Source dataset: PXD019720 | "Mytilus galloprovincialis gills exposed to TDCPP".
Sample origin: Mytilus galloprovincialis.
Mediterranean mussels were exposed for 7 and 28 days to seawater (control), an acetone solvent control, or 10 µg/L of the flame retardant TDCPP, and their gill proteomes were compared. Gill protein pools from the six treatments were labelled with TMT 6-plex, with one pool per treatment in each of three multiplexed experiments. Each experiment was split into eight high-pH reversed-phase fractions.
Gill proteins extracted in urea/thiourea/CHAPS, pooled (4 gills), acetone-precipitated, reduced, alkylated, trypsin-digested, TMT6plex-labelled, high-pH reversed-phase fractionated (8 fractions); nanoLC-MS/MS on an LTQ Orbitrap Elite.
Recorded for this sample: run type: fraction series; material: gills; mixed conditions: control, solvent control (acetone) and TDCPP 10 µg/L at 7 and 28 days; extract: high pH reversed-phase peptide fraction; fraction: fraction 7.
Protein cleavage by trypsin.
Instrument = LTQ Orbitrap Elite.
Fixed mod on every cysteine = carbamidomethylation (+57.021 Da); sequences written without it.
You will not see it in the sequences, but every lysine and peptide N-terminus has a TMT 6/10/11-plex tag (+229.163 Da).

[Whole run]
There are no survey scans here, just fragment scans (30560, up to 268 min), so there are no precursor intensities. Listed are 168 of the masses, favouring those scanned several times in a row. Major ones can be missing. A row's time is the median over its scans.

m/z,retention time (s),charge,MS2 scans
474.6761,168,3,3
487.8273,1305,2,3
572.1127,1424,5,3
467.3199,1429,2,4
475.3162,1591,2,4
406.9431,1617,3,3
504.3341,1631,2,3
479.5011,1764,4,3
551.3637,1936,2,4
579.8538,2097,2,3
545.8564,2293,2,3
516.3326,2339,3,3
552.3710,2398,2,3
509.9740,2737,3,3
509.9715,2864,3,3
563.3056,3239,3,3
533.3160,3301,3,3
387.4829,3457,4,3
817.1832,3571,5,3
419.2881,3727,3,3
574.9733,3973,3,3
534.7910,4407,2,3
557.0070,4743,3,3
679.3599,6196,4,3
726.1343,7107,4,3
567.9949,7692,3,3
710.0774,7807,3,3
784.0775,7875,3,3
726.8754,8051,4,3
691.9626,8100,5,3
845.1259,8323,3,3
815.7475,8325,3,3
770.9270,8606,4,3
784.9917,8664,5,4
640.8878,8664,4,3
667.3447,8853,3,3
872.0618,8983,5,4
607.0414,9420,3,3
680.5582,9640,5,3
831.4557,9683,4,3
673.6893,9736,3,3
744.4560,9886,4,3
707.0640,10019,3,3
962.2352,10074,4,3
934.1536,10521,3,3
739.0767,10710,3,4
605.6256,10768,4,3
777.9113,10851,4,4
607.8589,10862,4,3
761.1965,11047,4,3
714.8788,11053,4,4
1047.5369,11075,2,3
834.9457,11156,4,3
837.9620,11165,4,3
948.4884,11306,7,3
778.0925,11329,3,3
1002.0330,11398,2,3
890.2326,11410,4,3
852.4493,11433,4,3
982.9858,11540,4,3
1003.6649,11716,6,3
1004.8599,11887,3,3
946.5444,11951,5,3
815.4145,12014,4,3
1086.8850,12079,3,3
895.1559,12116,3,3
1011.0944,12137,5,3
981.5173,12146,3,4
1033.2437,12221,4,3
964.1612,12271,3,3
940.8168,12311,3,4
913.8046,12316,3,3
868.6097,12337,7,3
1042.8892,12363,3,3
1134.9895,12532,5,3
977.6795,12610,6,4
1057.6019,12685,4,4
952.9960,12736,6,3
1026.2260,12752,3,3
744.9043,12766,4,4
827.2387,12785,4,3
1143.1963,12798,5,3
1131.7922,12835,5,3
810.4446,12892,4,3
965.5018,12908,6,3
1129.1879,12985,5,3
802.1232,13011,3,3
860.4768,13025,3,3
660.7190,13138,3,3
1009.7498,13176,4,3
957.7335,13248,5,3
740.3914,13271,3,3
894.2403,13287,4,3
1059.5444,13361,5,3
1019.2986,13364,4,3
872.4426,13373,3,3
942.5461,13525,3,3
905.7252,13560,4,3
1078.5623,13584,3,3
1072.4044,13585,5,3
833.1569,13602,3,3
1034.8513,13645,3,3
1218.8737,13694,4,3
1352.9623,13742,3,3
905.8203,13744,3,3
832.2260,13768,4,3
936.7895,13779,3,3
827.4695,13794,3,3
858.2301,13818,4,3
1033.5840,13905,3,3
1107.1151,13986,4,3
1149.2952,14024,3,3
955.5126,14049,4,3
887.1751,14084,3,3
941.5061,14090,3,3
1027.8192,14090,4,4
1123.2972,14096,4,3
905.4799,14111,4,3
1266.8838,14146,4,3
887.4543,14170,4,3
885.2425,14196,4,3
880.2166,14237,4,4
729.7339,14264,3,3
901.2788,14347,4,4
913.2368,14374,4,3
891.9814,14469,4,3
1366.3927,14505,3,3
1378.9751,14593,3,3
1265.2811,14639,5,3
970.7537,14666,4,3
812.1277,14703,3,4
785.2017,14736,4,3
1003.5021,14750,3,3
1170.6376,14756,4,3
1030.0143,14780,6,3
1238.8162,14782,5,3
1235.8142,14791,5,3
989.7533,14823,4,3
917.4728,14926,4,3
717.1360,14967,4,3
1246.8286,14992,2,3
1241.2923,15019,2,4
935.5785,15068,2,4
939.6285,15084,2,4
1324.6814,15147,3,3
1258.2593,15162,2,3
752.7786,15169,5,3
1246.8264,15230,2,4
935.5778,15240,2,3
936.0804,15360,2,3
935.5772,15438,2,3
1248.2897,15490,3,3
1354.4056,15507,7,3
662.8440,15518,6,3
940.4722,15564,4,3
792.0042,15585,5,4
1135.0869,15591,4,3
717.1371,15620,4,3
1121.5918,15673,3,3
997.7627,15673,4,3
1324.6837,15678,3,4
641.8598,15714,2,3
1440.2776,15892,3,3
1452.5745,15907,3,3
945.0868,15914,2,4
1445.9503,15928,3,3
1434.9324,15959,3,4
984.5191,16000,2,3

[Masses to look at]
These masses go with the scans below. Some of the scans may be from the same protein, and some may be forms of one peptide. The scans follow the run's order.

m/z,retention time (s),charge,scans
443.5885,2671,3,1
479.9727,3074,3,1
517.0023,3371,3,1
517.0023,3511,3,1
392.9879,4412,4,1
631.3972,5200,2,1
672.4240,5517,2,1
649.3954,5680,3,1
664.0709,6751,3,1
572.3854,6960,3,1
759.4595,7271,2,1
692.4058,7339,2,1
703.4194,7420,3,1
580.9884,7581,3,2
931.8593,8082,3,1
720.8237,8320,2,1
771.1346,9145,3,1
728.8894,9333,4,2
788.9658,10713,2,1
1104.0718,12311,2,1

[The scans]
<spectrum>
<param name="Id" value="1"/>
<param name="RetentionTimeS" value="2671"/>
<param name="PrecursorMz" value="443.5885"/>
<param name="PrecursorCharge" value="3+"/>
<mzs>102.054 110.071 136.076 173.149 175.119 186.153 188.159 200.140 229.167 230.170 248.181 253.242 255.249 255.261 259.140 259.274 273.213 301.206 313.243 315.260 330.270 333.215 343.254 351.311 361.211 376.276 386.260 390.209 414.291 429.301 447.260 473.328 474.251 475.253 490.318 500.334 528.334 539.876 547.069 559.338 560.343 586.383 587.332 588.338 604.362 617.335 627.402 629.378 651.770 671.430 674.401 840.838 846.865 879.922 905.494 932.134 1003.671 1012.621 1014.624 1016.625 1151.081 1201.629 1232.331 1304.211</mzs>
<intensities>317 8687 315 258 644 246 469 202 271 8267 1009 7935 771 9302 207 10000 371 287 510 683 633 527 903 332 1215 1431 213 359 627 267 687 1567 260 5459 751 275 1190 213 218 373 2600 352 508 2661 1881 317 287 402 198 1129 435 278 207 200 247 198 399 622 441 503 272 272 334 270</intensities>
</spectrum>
Best hit: MNLHNNK (firm)
From: Heat shock 70 kDa protein 12A (MGAL_10B039141, A0A8B6FMN8)
Identified fragments: y1 = 376.276; y2 = 490.318; y3 = 604.362; b1 = 361.211; b2 = 475.253; b3 = 588.338; y3-NH3 = 587.332; a1 = 333.215; a2 = 447.260; a3 = 560.343; imm(H) = 110.071; intact tag = 230.170

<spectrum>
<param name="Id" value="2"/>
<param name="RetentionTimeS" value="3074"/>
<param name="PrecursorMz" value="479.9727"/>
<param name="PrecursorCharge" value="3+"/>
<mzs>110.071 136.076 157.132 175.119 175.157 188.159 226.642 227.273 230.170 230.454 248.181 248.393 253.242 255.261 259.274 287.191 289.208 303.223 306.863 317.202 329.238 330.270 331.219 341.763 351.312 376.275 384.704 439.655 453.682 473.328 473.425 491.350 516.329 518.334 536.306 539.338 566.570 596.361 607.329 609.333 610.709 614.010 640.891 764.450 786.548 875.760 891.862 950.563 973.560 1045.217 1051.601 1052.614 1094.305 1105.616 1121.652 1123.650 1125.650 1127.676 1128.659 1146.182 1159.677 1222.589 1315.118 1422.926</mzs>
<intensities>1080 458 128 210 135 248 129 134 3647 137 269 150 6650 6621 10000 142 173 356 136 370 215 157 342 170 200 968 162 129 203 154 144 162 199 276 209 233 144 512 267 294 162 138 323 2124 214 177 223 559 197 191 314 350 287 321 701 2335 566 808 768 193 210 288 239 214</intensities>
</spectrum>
Best hit: SKPAGYK (good)
From: CASP2 and RIPK1 domain containing adaptor with death domain (MGAL_10B031505, A0A8B6GUH2)
Identified fragments: y1 = 376.275; y2 = 539.338; y3 = 596.361; y5 = 764.450; b1 = 317.202; a1 = 289.208; imm(Y) = 136.076; intact tag = 230.170

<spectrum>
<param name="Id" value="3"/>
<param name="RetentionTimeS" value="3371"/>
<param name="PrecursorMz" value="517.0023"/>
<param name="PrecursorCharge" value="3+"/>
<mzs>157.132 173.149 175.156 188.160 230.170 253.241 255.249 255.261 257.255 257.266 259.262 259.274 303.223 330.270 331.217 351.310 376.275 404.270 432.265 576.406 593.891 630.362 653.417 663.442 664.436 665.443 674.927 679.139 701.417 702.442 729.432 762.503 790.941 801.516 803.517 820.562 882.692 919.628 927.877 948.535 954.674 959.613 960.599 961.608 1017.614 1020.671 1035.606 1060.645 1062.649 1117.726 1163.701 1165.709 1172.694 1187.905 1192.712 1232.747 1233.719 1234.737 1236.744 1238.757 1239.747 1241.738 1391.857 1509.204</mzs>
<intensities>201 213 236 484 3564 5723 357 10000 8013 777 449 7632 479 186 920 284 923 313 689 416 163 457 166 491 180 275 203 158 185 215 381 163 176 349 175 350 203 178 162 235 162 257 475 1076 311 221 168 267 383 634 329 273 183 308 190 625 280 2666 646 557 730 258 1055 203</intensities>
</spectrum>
Best hit: TTPTVSKK (good)
From: Histone H1/5 (MGAL_10B007301, A0A8B6ETA9)
Identified fragments: y1 = 376.275; y3 = 820.562; y4 = 919.628; y5 = 1020.671; y6 = 1117.726; b1 = 331.217; b2 = 432.265; b4 = 630.362; b5 = 729.432; a1 = 303.223; a2 = 404.270; intact tag = 230.170

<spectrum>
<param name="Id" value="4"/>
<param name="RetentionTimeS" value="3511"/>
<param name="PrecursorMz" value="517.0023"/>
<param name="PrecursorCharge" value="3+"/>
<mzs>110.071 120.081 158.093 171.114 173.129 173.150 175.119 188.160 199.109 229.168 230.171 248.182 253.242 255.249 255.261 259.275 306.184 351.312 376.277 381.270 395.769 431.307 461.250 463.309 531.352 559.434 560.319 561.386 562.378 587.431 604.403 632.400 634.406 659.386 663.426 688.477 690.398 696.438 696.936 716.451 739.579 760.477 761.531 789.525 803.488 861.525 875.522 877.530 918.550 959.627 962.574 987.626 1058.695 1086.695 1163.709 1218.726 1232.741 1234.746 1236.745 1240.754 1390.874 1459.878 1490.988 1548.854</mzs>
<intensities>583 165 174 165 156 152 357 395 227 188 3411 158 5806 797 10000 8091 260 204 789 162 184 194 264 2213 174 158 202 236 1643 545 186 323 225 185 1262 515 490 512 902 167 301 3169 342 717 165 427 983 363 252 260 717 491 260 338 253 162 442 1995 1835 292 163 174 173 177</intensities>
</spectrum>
Best hit: KTTPTVSK (firm)
From: Histone H1/5 (MGAL_10B007301, A0A8B6ETA9)
Identified fragments: y1 = 376.277; y2 = 463.309; y3 = 562.378; y4 = 663.426; y5 = 760.477; y6 = 861.525; y7 = 962.574; b1 = 587.431; b2 = 688.477; b3 = 789.525; b5 = 987.626; b6 = 1086.695; a1 = 559.434; a3 = 761.531; a5 = 959.627; a6 = 1058.695; intact tag = 230.171

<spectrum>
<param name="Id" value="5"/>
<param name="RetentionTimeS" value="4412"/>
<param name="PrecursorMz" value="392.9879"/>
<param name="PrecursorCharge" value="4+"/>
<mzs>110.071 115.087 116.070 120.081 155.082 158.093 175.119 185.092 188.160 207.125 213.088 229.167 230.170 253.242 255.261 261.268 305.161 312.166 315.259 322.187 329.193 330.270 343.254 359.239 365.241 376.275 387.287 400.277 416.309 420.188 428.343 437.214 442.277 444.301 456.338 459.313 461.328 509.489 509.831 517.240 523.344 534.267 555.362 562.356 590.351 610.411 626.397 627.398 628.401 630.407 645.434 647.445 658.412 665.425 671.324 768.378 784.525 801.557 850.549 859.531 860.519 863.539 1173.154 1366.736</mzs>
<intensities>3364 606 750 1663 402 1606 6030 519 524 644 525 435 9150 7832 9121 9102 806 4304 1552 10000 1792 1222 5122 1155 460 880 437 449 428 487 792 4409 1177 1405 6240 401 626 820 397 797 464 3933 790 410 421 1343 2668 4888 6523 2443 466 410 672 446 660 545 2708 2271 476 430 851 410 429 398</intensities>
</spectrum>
Best hit: LTKPHPDFR (firm)
From: Dynein heavy chain, axonemal (MGAL_10B089675, A0A8B6FDU3)
Identified fragments: y1 = 175.119; y2 = 322.187; y3 = 437.214; y4 = 534.267; y5 = 671.324; y6 = 768.378; b1 = 343.254; b2 = 444.301; b3 = 801.557; y1-NH3 = 158.093; y2-NH3 = 305.161; y3-NH3 = 420.188; y4-NH3 = 517.240; b3-NH3 = 784.525; b5-NH3++ = 509.831; a1 = 315.259; a2 = 416.309; imm(H) = 110.071; imm(F) = 120.081; intact tag = 230.170

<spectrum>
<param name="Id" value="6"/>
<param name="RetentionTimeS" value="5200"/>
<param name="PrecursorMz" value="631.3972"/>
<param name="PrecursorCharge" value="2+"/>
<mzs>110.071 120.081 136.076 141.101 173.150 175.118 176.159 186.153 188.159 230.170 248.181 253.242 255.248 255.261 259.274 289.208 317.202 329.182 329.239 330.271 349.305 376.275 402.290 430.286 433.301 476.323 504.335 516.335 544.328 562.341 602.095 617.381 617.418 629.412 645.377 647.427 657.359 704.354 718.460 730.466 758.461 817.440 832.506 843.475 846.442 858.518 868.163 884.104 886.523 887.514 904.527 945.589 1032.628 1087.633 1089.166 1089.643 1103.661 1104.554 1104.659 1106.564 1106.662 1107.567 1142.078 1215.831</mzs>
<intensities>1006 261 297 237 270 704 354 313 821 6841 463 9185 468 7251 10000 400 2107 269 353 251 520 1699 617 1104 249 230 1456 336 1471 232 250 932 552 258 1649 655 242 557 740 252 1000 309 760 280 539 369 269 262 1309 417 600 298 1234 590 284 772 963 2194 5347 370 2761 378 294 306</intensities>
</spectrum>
Best hit: SLNTLQK (firm)
From: Dynein heavy chain, axonemal (MGAL_10B089675, A0A8B6FDU3)
Identified fragments: y1 = 376.275; y2 = 504.335; y3 = 617.418; y4 = 718.460; y5 = 832.506; y6 = 945.589; b1 = 317.202; b2 = 430.286; b3 = 544.328; b4 = 645.377; b5 = 758.461; b6 = 886.523; a1 = 289.208; a2 = 402.290; a3 = 516.335; a4 = 617.381; a5 = 730.466; a6 = 858.518; intact tag = 230.170

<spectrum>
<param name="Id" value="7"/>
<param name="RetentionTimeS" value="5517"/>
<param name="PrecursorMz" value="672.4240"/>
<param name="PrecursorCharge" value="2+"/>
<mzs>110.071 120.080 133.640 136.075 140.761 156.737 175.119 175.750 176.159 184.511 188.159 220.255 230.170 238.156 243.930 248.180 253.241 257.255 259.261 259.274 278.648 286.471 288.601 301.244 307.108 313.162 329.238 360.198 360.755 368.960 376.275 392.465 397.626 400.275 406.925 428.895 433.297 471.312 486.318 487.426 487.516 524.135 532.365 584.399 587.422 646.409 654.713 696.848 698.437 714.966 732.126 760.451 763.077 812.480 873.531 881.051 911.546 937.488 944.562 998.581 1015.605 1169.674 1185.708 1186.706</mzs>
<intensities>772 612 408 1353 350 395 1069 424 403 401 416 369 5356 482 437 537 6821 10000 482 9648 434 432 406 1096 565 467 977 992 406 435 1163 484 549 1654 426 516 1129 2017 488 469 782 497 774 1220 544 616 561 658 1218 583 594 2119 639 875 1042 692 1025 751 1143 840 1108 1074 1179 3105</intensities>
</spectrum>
Best hit: VAAINNVGK (firm)
From: Fibronectin type-III domain-containing protein (MGAL_10B071863, A0A8B6CPP7)
Identified fragments: y1 = 376.275; y2 = 433.297; y3 = 532.365; y4 = 646.409; y5 = 760.451; y6 = 873.531; y7 = 944.562; y8 = 1015.605; b1 = 329.238; b2 = 400.275; b3 = 471.312; b4 = 584.399; b5 = 698.437; b6 = 812.480; b7 = 911.546; y8-NH3 = 998.581; a1 = 301.244; intact tag = 230.170

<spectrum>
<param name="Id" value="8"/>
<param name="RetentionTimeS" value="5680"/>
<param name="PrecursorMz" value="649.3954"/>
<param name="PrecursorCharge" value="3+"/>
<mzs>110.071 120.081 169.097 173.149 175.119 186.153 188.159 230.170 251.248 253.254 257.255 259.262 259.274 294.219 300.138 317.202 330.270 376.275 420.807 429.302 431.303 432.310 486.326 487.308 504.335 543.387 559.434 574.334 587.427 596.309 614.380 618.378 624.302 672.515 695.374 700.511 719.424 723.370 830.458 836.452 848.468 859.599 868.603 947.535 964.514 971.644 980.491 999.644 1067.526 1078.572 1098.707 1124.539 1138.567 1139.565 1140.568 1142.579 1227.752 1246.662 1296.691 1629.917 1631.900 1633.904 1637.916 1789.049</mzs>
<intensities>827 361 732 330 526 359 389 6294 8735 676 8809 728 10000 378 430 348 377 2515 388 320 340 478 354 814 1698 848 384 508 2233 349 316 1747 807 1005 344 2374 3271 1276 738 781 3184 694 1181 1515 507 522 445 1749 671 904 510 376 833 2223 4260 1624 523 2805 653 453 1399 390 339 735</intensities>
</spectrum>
Best hit: KIPAMVETNQK (firm)
From: Protein kinase domain-containing protein (MGAL_10B061119, A0A8B6EB92)
Identified fragments: y1 = 376.275; y2 = 504.335; y3 = 618.378; y4 = 719.424; y5 = 848.468; y6 = 947.535; y7 = 1078.572; y9 = 1246.662; b1 = 587.427; b1++ = 294.219; b2 = 700.511; b4 = 868.603; b5 = 999.644; b6 = 1098.707; b7 = 1227.752; b7++ = 614.380; y2-H2O = 486.326; y2-NH3 = 487.308; y5-H2O = 830.458; a1 = 559.434; a2 = 672.515; a5 = 971.644; PAM internal = 300.138; intact tag = 230.170

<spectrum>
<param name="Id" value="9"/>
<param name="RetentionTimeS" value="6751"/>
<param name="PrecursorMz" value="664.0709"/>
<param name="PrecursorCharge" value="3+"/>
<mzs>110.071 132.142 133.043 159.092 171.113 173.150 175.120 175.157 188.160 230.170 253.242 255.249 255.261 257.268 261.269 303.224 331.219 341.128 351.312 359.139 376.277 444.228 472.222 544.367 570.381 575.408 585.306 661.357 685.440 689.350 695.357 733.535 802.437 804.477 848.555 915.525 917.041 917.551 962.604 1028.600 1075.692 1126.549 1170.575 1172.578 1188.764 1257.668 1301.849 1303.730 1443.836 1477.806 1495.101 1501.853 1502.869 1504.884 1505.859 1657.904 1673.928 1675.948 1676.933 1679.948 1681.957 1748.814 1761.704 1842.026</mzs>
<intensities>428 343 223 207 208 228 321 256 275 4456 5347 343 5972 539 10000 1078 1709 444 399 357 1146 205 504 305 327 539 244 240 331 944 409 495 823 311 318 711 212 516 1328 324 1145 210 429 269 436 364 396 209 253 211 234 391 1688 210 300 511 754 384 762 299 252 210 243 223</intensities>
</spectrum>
Best hit: TPTCLLLNDKK (firm)
From: Heat shock 70 kDa protein 12A (MGAL_10B039141, A0A8B6FMN8)
Identified fragments: y1 = 376.277; y2 = 733.535; y3 = 848.555; y4 = 962.604; y5 = 1075.692; y6 = 1188.764; y7 = 1301.849; b1 = 331.219; b4 = 689.350; b5 = 802.437; b6 = 915.525; b7 = 1028.600; b9 = 1257.668; a1 = 303.224; a4 = 661.357; PTC-H2O internal = 341.128; PTC internal = 359.139; PTCL internal = 472.222; PTCLL internal = 585.306; imm(C(cam)) = 133.043; intact tag = 230.170

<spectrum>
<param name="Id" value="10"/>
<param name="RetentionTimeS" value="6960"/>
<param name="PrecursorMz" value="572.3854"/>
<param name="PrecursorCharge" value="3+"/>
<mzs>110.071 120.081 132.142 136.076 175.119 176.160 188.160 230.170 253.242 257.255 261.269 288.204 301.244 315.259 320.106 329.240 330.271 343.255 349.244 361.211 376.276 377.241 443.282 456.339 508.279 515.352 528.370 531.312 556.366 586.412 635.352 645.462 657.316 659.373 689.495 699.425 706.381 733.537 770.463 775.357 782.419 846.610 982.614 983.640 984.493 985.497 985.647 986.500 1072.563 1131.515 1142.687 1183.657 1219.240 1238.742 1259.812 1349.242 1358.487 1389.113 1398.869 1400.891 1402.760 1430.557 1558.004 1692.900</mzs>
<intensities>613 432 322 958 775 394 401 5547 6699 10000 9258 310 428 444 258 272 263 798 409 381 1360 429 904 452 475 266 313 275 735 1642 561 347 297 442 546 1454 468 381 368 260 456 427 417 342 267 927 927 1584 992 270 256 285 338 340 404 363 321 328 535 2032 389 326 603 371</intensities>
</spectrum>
Best hit: LIQDAVIKK (good)
From: a variant or close relative of Heat shock 70 kDa protein 12A (MGAL_10B039141, A0A8B6FMN8)
Identified fragments: y1 = 376.276; y2 = 733.537; y7 = 1259.812; b1 = 343.255; b2 = 456.339; b4 = 699.425; b5 = 770.463; b7 = 982.614; a1 = 315.259; intact tag = 230.170
Likely also present: FPGQLNADLRK (3+), giving b3 = 531.312; y3 = 645.462; b4 = 659.373; b8 = 1072.563

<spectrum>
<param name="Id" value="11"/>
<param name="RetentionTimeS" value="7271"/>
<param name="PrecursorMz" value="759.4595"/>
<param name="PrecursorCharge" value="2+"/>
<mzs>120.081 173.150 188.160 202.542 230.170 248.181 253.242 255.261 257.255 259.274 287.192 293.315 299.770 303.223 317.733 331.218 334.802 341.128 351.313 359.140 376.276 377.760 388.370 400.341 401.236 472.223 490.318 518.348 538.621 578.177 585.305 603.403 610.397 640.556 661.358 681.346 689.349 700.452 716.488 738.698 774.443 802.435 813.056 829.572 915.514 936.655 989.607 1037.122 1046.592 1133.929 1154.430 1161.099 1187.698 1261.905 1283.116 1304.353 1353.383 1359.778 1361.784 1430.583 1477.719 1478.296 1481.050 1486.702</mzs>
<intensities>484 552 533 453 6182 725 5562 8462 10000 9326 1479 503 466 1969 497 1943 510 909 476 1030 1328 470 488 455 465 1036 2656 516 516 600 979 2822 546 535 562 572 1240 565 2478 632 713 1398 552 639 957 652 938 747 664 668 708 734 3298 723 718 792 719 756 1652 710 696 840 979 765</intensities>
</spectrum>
Best hit: TPTCLLLNK (good) or TPTCLLINK (speculative)
The I/L forms fit the peaks equally well.
From: a variant or close relative of Heat shock 70 kDa protein 12A (MGAL_10B039141, A0A8B6FMN8)
Identified fragments, taking the likeliest candidate: y1 = 376.276; y2 = 490.318; y3 = 603.403; y4 = 716.488; y5 = 829.572; y6 = 989.607; y8 = 1187.698; b1 = 331.218; b4 = 689.349; b5 = 802.435; b6 = 915.514; a1 = 303.223; a4 = 661.358; a5 = 774.443; PTC-H2O internal = 341.128; PTC internal = 359.140; PTCL internal = 472.223; PTCLL internal = 585.305; intact tag = 230.170

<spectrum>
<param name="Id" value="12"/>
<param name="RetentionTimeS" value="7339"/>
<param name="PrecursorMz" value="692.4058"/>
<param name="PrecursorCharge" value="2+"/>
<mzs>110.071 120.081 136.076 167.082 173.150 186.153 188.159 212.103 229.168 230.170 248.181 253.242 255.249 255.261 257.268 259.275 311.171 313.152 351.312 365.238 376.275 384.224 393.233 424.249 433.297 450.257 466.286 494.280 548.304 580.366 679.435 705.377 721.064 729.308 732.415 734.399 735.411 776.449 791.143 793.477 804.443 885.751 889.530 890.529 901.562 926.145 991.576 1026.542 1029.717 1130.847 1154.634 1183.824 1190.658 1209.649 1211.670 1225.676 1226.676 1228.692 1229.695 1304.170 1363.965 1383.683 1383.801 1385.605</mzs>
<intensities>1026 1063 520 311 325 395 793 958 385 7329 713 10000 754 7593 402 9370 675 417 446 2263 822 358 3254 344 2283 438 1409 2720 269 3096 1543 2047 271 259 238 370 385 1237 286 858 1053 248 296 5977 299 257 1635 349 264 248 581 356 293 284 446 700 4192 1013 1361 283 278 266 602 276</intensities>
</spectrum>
Best hit: YTPNVFGK (firm)
From: Dynein heavy chain, axonemal (MGAL_10B089675, A0A8B6FDU3)
Identified fragments: y1 = 376.275; y2 = 433.297; y3 = 580.366; y4 = 679.435; y5 = 793.477; y6 = 890.529; y7 = 991.576; b1 = 393.233; b2 = 494.280; b4 = 705.377; b5 = 804.443; y5-NH3 = 776.449; a1 = 365.238; a2 = 466.286; parent = 1383.801; PNV internal = 311.171; TPN internal = 313.152; imm(F) = 120.081; imm(Y) = 136.076; intact tag = 230.170

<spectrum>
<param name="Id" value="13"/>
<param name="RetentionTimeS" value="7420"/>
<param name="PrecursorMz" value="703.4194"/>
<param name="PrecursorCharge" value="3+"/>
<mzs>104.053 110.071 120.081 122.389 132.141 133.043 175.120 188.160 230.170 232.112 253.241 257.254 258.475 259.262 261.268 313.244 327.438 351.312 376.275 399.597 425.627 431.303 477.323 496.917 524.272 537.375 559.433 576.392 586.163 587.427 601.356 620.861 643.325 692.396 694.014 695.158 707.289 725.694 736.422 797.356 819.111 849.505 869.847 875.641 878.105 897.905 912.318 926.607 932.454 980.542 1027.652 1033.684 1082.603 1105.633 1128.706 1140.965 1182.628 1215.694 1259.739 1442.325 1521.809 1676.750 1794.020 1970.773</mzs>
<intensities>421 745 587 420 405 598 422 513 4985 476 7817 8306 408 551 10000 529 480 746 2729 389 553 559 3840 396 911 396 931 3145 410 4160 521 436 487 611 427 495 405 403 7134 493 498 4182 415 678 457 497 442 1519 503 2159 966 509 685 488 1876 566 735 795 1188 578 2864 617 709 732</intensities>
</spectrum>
Best hit: KPLETTMLCVTK (firm)
From: Solute carrier family 44 (Choline transporter-like protein), member 1 (MGAL_10B025037, A0A8B6HK85)
Identified fragments: y1 = 376.275; y2 = 477.323; y3 = 576.392; y4 = 736.422; y5 = 849.505; y6 = 980.542; y11 = 1521.809; b1 = 587.427; b4 = 926.607; b5 = 1027.652; b6 = 1128.706; b7 = 1259.739; a1 = 559.433; imm(M) = 104.053; imm(C(cam)) = 133.043; intact tag = 230.170

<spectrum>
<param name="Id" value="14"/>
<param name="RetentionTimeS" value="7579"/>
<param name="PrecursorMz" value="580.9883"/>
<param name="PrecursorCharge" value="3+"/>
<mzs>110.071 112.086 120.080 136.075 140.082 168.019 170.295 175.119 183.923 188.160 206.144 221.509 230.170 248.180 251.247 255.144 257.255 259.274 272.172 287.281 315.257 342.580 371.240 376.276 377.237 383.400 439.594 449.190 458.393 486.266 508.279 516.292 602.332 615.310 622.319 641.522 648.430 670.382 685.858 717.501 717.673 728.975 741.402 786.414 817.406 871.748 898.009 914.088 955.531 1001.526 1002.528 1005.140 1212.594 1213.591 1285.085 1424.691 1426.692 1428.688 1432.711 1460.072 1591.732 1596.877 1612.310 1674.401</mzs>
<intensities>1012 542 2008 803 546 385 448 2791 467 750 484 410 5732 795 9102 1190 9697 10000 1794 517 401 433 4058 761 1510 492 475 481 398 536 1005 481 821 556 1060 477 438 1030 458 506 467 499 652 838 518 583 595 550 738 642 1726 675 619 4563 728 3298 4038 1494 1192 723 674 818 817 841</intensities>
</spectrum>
Best hit: FMNFKEDVPR (firm)
From: Protein kinase domain-containing protein (MGAL_10B061119, A0A8B6EB92)
Identified fragments: y1 = 175.119; y2 = 272.172; y3 = 371.240; y4 = 486.266; y5 = 615.310; b1 = 377.237; b2 = 508.279; b3 = 622.319; b7++ = 685.858; y2-NH3 = 255.144; y6-NH3 = 955.531; imm(R-NH3) = 112.086; imm(F) = 120.080; intact tag = 230.170

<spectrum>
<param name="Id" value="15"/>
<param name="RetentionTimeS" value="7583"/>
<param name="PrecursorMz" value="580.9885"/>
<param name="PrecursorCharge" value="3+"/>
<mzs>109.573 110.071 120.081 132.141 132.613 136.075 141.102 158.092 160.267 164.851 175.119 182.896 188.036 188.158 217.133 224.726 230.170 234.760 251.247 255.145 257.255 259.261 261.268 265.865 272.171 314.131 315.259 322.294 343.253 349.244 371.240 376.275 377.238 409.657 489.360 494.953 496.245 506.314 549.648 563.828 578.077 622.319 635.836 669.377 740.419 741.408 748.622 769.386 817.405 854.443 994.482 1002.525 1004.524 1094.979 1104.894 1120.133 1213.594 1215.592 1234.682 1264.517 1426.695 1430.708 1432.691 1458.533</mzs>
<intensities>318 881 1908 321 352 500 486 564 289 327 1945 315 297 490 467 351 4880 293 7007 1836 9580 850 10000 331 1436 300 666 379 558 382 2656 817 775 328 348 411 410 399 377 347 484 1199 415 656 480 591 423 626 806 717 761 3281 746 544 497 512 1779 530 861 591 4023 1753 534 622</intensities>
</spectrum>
The same precursor as scan 14 and at about the same time. The peaks in common include scan 14's b1, b3, y1, y2 and y3.
Best hit: FMNFKEDVPR (firm)
From: Protein kinase domain-containing protein (MGAL_10B061119, A0A8B6EB92)
Identified fragments: y1 = 175.119; y2 = 272.171; y3 = 371.240; b1 = 377.238; b3 = 622.319; b4 = 769.386; b5++ = 563.828; y1-NH3 = 158.092; y2-NH3 = 255.145; a1 = 349.244; imm(F) = 120.081; intact tag = 230.170

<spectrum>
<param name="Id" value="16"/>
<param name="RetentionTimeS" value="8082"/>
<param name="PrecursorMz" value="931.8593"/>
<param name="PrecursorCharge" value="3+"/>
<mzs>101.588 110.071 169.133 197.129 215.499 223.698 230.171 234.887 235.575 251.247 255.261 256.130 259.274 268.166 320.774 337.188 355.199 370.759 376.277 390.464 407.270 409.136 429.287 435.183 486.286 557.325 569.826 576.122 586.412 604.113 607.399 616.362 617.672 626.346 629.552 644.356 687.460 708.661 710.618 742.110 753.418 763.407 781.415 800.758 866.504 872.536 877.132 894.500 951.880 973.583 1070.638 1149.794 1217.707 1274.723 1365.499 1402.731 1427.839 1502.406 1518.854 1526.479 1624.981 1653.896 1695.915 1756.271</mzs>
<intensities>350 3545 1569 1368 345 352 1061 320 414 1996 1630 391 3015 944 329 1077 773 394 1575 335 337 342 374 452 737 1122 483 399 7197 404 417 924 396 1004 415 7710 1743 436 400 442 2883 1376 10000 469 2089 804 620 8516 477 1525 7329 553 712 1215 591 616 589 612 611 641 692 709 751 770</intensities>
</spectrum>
Best hit: AANASHIPVASVATGFPTGQTPLK (firm)
From: Deoxyribose-phosphate aldolase (MGAL_10B078302, A0A8B6D0R4)
Identified fragments: y1 = 376.277; y3 = 586.412; y4 = 687.460; y6 = 872.536; y7 = 973.583; y8 = 1070.638; y9 = 1217.707; y10 = 1274.723; b3 = 486.286; b4 = 557.325; b5 = 644.356; b6 = 781.415; b7 = 894.500; b5-H2O = 626.346; b6-H2O = 763.407; a5 = 616.362; a6 = 753.418; a7 = 866.504; PV-CO internal = 169.133; PV internal = 197.129; PTG internal = 256.130; PVA internal = 268.166; PVAS internal = 355.199; imm(H) = 110.071; intact tag = 230.171

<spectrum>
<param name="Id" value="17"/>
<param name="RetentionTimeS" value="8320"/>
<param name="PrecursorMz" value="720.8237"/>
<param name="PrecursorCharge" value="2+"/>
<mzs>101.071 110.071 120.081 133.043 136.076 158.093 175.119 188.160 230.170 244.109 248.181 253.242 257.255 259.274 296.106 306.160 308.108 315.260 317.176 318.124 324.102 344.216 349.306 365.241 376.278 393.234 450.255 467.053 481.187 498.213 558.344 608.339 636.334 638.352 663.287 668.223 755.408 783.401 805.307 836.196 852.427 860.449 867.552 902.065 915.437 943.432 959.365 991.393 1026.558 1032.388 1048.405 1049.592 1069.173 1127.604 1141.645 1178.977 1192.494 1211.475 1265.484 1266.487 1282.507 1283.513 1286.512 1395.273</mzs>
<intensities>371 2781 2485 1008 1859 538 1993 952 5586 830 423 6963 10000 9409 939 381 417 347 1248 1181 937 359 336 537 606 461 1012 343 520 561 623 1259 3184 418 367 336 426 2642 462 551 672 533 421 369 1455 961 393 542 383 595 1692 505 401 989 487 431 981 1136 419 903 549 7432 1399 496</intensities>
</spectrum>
Best hit: YGWFCYCR (firm)
From: Uncharacterized protein (MGAL_10B054186, A0A8B6DIV3)
Identified fragments: y1 = 175.119; y3 = 498.213; y5 = 805.307; y6 = 991.393; y7 = 1048.405; b1 = 393.234; b2 = 450.255; b3 = 636.334; b4 = 783.401; b5 = 943.432; y1-NH3 = 158.093; y2-NH3 = 318.124; y3-NH3 = 481.187; a1 = 365.241; a3 = 608.339; a4 = 755.408; a5 = 915.437; imm(F) = 120.081; imm(C(cam)) = 133.043; imm(Y) = 136.076; intact tag = 230.170

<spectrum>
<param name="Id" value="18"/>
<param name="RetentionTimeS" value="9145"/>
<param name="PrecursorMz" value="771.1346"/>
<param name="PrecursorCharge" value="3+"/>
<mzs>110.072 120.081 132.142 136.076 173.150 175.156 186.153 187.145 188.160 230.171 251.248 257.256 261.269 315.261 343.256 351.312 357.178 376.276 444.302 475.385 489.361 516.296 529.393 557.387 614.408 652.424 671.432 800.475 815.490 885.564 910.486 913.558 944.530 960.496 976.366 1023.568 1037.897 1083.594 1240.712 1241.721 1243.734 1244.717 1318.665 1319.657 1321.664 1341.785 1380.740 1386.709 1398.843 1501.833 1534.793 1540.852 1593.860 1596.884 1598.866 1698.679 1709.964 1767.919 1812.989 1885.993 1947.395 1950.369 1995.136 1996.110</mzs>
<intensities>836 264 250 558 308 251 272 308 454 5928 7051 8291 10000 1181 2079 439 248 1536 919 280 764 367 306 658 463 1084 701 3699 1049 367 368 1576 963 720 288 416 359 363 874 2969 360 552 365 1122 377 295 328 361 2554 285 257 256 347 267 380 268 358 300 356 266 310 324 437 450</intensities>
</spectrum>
Best hit: ITLGGEIPKEYYLK (firm)
From: SEC14-like protein 2 (MGAL_10B039695, A0A8B6CWH3)
Identified fragments: y1 = 376.276; y2 = 489.361; y3 = 652.424; y4 = 815.490; y5 = 944.530; y7 = 1398.843; b1 = 343.256; b2 = 444.302; b3 = 557.387; b4 = 614.408; b5 = 671.432; b6 = 800.475; b7 = 913.558; a1 = 315.261; a3 = 529.393; a7 = 885.564; LGGE internal = 357.178; PKEYY internal = 910.486; PKEYYL internal = 1023.568; imm(Y) = 136.076; intact tag = 230.171

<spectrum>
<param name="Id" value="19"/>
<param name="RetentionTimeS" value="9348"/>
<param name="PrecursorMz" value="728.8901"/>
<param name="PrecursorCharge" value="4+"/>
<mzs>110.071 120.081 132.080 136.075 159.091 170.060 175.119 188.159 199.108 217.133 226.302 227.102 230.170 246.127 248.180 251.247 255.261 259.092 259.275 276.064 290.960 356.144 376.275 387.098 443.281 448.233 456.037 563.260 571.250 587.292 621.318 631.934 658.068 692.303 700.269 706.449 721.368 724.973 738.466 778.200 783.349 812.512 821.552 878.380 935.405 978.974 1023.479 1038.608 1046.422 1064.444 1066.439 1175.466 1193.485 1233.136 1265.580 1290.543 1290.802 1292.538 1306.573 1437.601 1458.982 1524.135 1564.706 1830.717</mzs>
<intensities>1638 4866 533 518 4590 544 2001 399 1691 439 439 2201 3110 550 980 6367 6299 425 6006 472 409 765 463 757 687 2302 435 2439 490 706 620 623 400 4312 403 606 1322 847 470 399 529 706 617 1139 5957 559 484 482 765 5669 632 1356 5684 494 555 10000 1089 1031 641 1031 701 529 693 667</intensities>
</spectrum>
Best hit: KKPFTWFPEEGWEDCIR (firm)
From: Dynein heavy chain, axonemal (MGAL_10B089675, A0A8B6FDU3)
Identified fragments: y1 = 175.119; y3 = 448.233; y4 = 563.260; y5 = 692.303; y6 = 878.380; y7 = 935.405; y8 = 1064.444; y9 = 1193.485; y10 = 1290.543; y11 = 1437.601; b6++ = 738.466; y9-H2O = 1175.466; PE-CO internal = 199.108; PE internal = 227.102; EE internal = 259.092; DC internal = 276.064; PEE internal = 356.144; imm(F) = 120.081; imm(W) = 159.091; intact tag = 230.170

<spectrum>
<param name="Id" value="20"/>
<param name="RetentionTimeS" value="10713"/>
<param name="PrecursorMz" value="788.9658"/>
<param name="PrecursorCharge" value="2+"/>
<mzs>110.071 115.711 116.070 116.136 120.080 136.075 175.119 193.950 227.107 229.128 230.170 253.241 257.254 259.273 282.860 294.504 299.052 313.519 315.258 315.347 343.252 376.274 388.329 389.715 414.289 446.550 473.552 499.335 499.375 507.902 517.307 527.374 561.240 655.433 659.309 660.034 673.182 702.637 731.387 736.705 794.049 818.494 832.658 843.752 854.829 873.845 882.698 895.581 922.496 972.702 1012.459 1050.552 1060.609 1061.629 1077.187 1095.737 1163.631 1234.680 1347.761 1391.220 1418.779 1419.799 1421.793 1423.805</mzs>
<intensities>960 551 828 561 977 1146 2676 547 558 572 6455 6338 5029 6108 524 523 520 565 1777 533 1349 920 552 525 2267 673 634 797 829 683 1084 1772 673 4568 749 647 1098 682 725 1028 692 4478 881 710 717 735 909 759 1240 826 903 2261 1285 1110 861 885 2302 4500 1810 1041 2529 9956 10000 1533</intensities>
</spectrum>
Best hit: LALQYLETAVAR (firm)
From: Dynein heavy chain, axonemal (MGAL_10B089675, A0A8B6FDU3)
Identified fragments: y1 = 175.119; y5 = 517.307; y8 = 922.496; y9 = 1050.552; y10 = 1163.631; y11 = 1234.680; b1 = 343.252; b2 = 414.289; b3 = 527.374; b4 = 655.433; b5 = 818.494; b7 = 1060.609; y2-NH3 = 229.128; a1 = 315.258; a3 = 499.375; imm(Y) = 136.075; intact tag = 230.170

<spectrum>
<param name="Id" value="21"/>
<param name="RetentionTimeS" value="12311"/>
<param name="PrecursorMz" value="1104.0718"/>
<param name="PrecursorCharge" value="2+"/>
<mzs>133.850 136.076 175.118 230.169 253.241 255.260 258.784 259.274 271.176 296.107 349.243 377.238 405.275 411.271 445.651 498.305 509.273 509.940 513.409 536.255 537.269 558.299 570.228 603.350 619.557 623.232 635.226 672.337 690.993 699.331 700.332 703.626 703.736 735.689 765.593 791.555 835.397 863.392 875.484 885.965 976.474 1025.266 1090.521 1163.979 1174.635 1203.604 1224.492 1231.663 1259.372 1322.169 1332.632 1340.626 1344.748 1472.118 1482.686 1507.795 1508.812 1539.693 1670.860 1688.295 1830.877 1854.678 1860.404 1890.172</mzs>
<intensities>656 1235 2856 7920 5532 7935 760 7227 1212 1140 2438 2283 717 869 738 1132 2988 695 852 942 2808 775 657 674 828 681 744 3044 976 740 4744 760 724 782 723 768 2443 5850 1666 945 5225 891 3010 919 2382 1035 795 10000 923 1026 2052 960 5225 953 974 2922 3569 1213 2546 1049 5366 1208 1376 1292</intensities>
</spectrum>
Best hit: FCYYIGGLETSATNILR (firm)
From: Mesencephalic astrocyte-derived neurotrophic factor homolog (MGAL_10B080209, A0A8B6DAP3)
Identified fragments: y1 = 175.118; y8 = 875.484; y11 = 1174.635; y12 = 1231.663; y13 = 1344.748; y14 = 1507.795; y15 = 1670.860; y16 = 1830.877; b1 = 377.238; b2 = 537.269; b3 = 700.332; b4 = 863.392; b5 = 976.474; b7 = 1090.521; b8 = 1203.604; b9 = 1332.632; y2-NH3 = 271.176; y4-NH3 = 498.305; a1 = 349.243; a2 = 509.273; a3 = 672.337; a4 = 835.397; imm(Y) = 136.076; intact tag = 230.169

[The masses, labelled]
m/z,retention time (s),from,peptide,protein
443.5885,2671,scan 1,MNLHNNK,Heat shock 70 kDa protein 12A (A0A8B6FMN8)
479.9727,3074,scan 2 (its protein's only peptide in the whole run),SKPAGYK,CASP2 and RIPK1 domain containing adaptor with death domain (A0A8B6GUH2) (rests on one peptide)
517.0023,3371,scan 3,TTPTVSKK,Histone H1/5 (A0A8B6ETA9)
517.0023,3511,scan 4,KTTPTVSK,Histone H1/5 (A0A8B6ETA9)
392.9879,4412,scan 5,LTKPHPDFR,"Dynein heavy chain, axonemal (A0A8B6FDU3)"
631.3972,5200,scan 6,SLNTLQK,"Dynein heavy chain, axonemal (A0A8B6FDU3)"
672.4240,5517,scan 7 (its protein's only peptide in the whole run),VAAINNVGK,Fibronectin type-III domain-containing protein (A0A8B6CPP7) (rests on one peptide)
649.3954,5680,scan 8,KIPAMVETNQK,Protein kinase domain-containing protein (A0A8B6EB92)
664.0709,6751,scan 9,TPTCLLLNDKK,Heat shock 70 kDa protein 12A (A0A8B6FMN8)
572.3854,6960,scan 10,LIQDAVIKK,a variant or close relative of Heat shock 70 kDa protein 12A (A0A8B6FMN8)
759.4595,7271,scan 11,TPTCLLLNK,a variant or close relative of Heat shock 70 kDa protein 12A (A0A8B6FMN8)
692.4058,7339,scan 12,YTPNVFGK,"Dynein heavy chain, axonemal (A0A8B6FDU3)"
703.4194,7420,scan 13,KPLETTMLCVTK,"Solute carrier family 44 (Choline transporter-like protein), member 1 (A0A8B6HK85)"
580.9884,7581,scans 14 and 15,FMNFKEDVPR,Protein kinase domain-containing protein (A0A8B6EB92)
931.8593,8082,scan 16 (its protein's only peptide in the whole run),AANASHIPVASVATGFPTGQTPLK,Deoxyribose-phosphate aldolase (A0A8B6D0R4) (rests on one peptide)
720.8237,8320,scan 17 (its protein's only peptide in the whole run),YGWFCYCR,Uncharacterized protein (A0A8B6DIV3) (rests on one peptide)
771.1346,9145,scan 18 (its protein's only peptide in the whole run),ITLGGEIPKEYYLK,SEC14-like protein 2 (A0A8B6CWH3) (rests on one peptide)
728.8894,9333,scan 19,KKPFTWFPEEGWEDCIR,"Dynein heavy chain, axonemal (A0A8B6FDU3)"
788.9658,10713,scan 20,LALQYLETAVAR,"Dynein heavy chain, axonemal (A0A8B6FDU3)"
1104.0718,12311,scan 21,FCYYIGGLETSATNILR,Mesencephalic astrocyte-derived neurotrophic factor homolog (A0A8B6DAP3)

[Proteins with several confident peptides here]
- Scans 1, 9, 10 and 11: 4 peptides of Heat shock 70 kDa protein 12A (MGAL_10B039141, A0A8B6FMN8) or of its close relatives.
- Scans 3 and 4: 2 peptides of Histone H1/5 (MGAL_10B007301, A0A8B6ETA9). These scans cover residues 34-42 of its 204 residues.
- Scans 5, 6, 12, 19 and 20: 5 peptides of Dynein heavy chain, axonemal (MGAL_10B089675, A0A8B6FDU3). These scans cover residues 362-369, 590-606, 745-756, 782-790 and 1079-1085 of its 1298 residues.
- Scans 8, 14 and 15: 2 peptides of Protein kinase domain-containing protein (MGAL_10B061119, A0A8B6EB92). These scans cover residues 700-710 and 882-891 of its 1234 residues.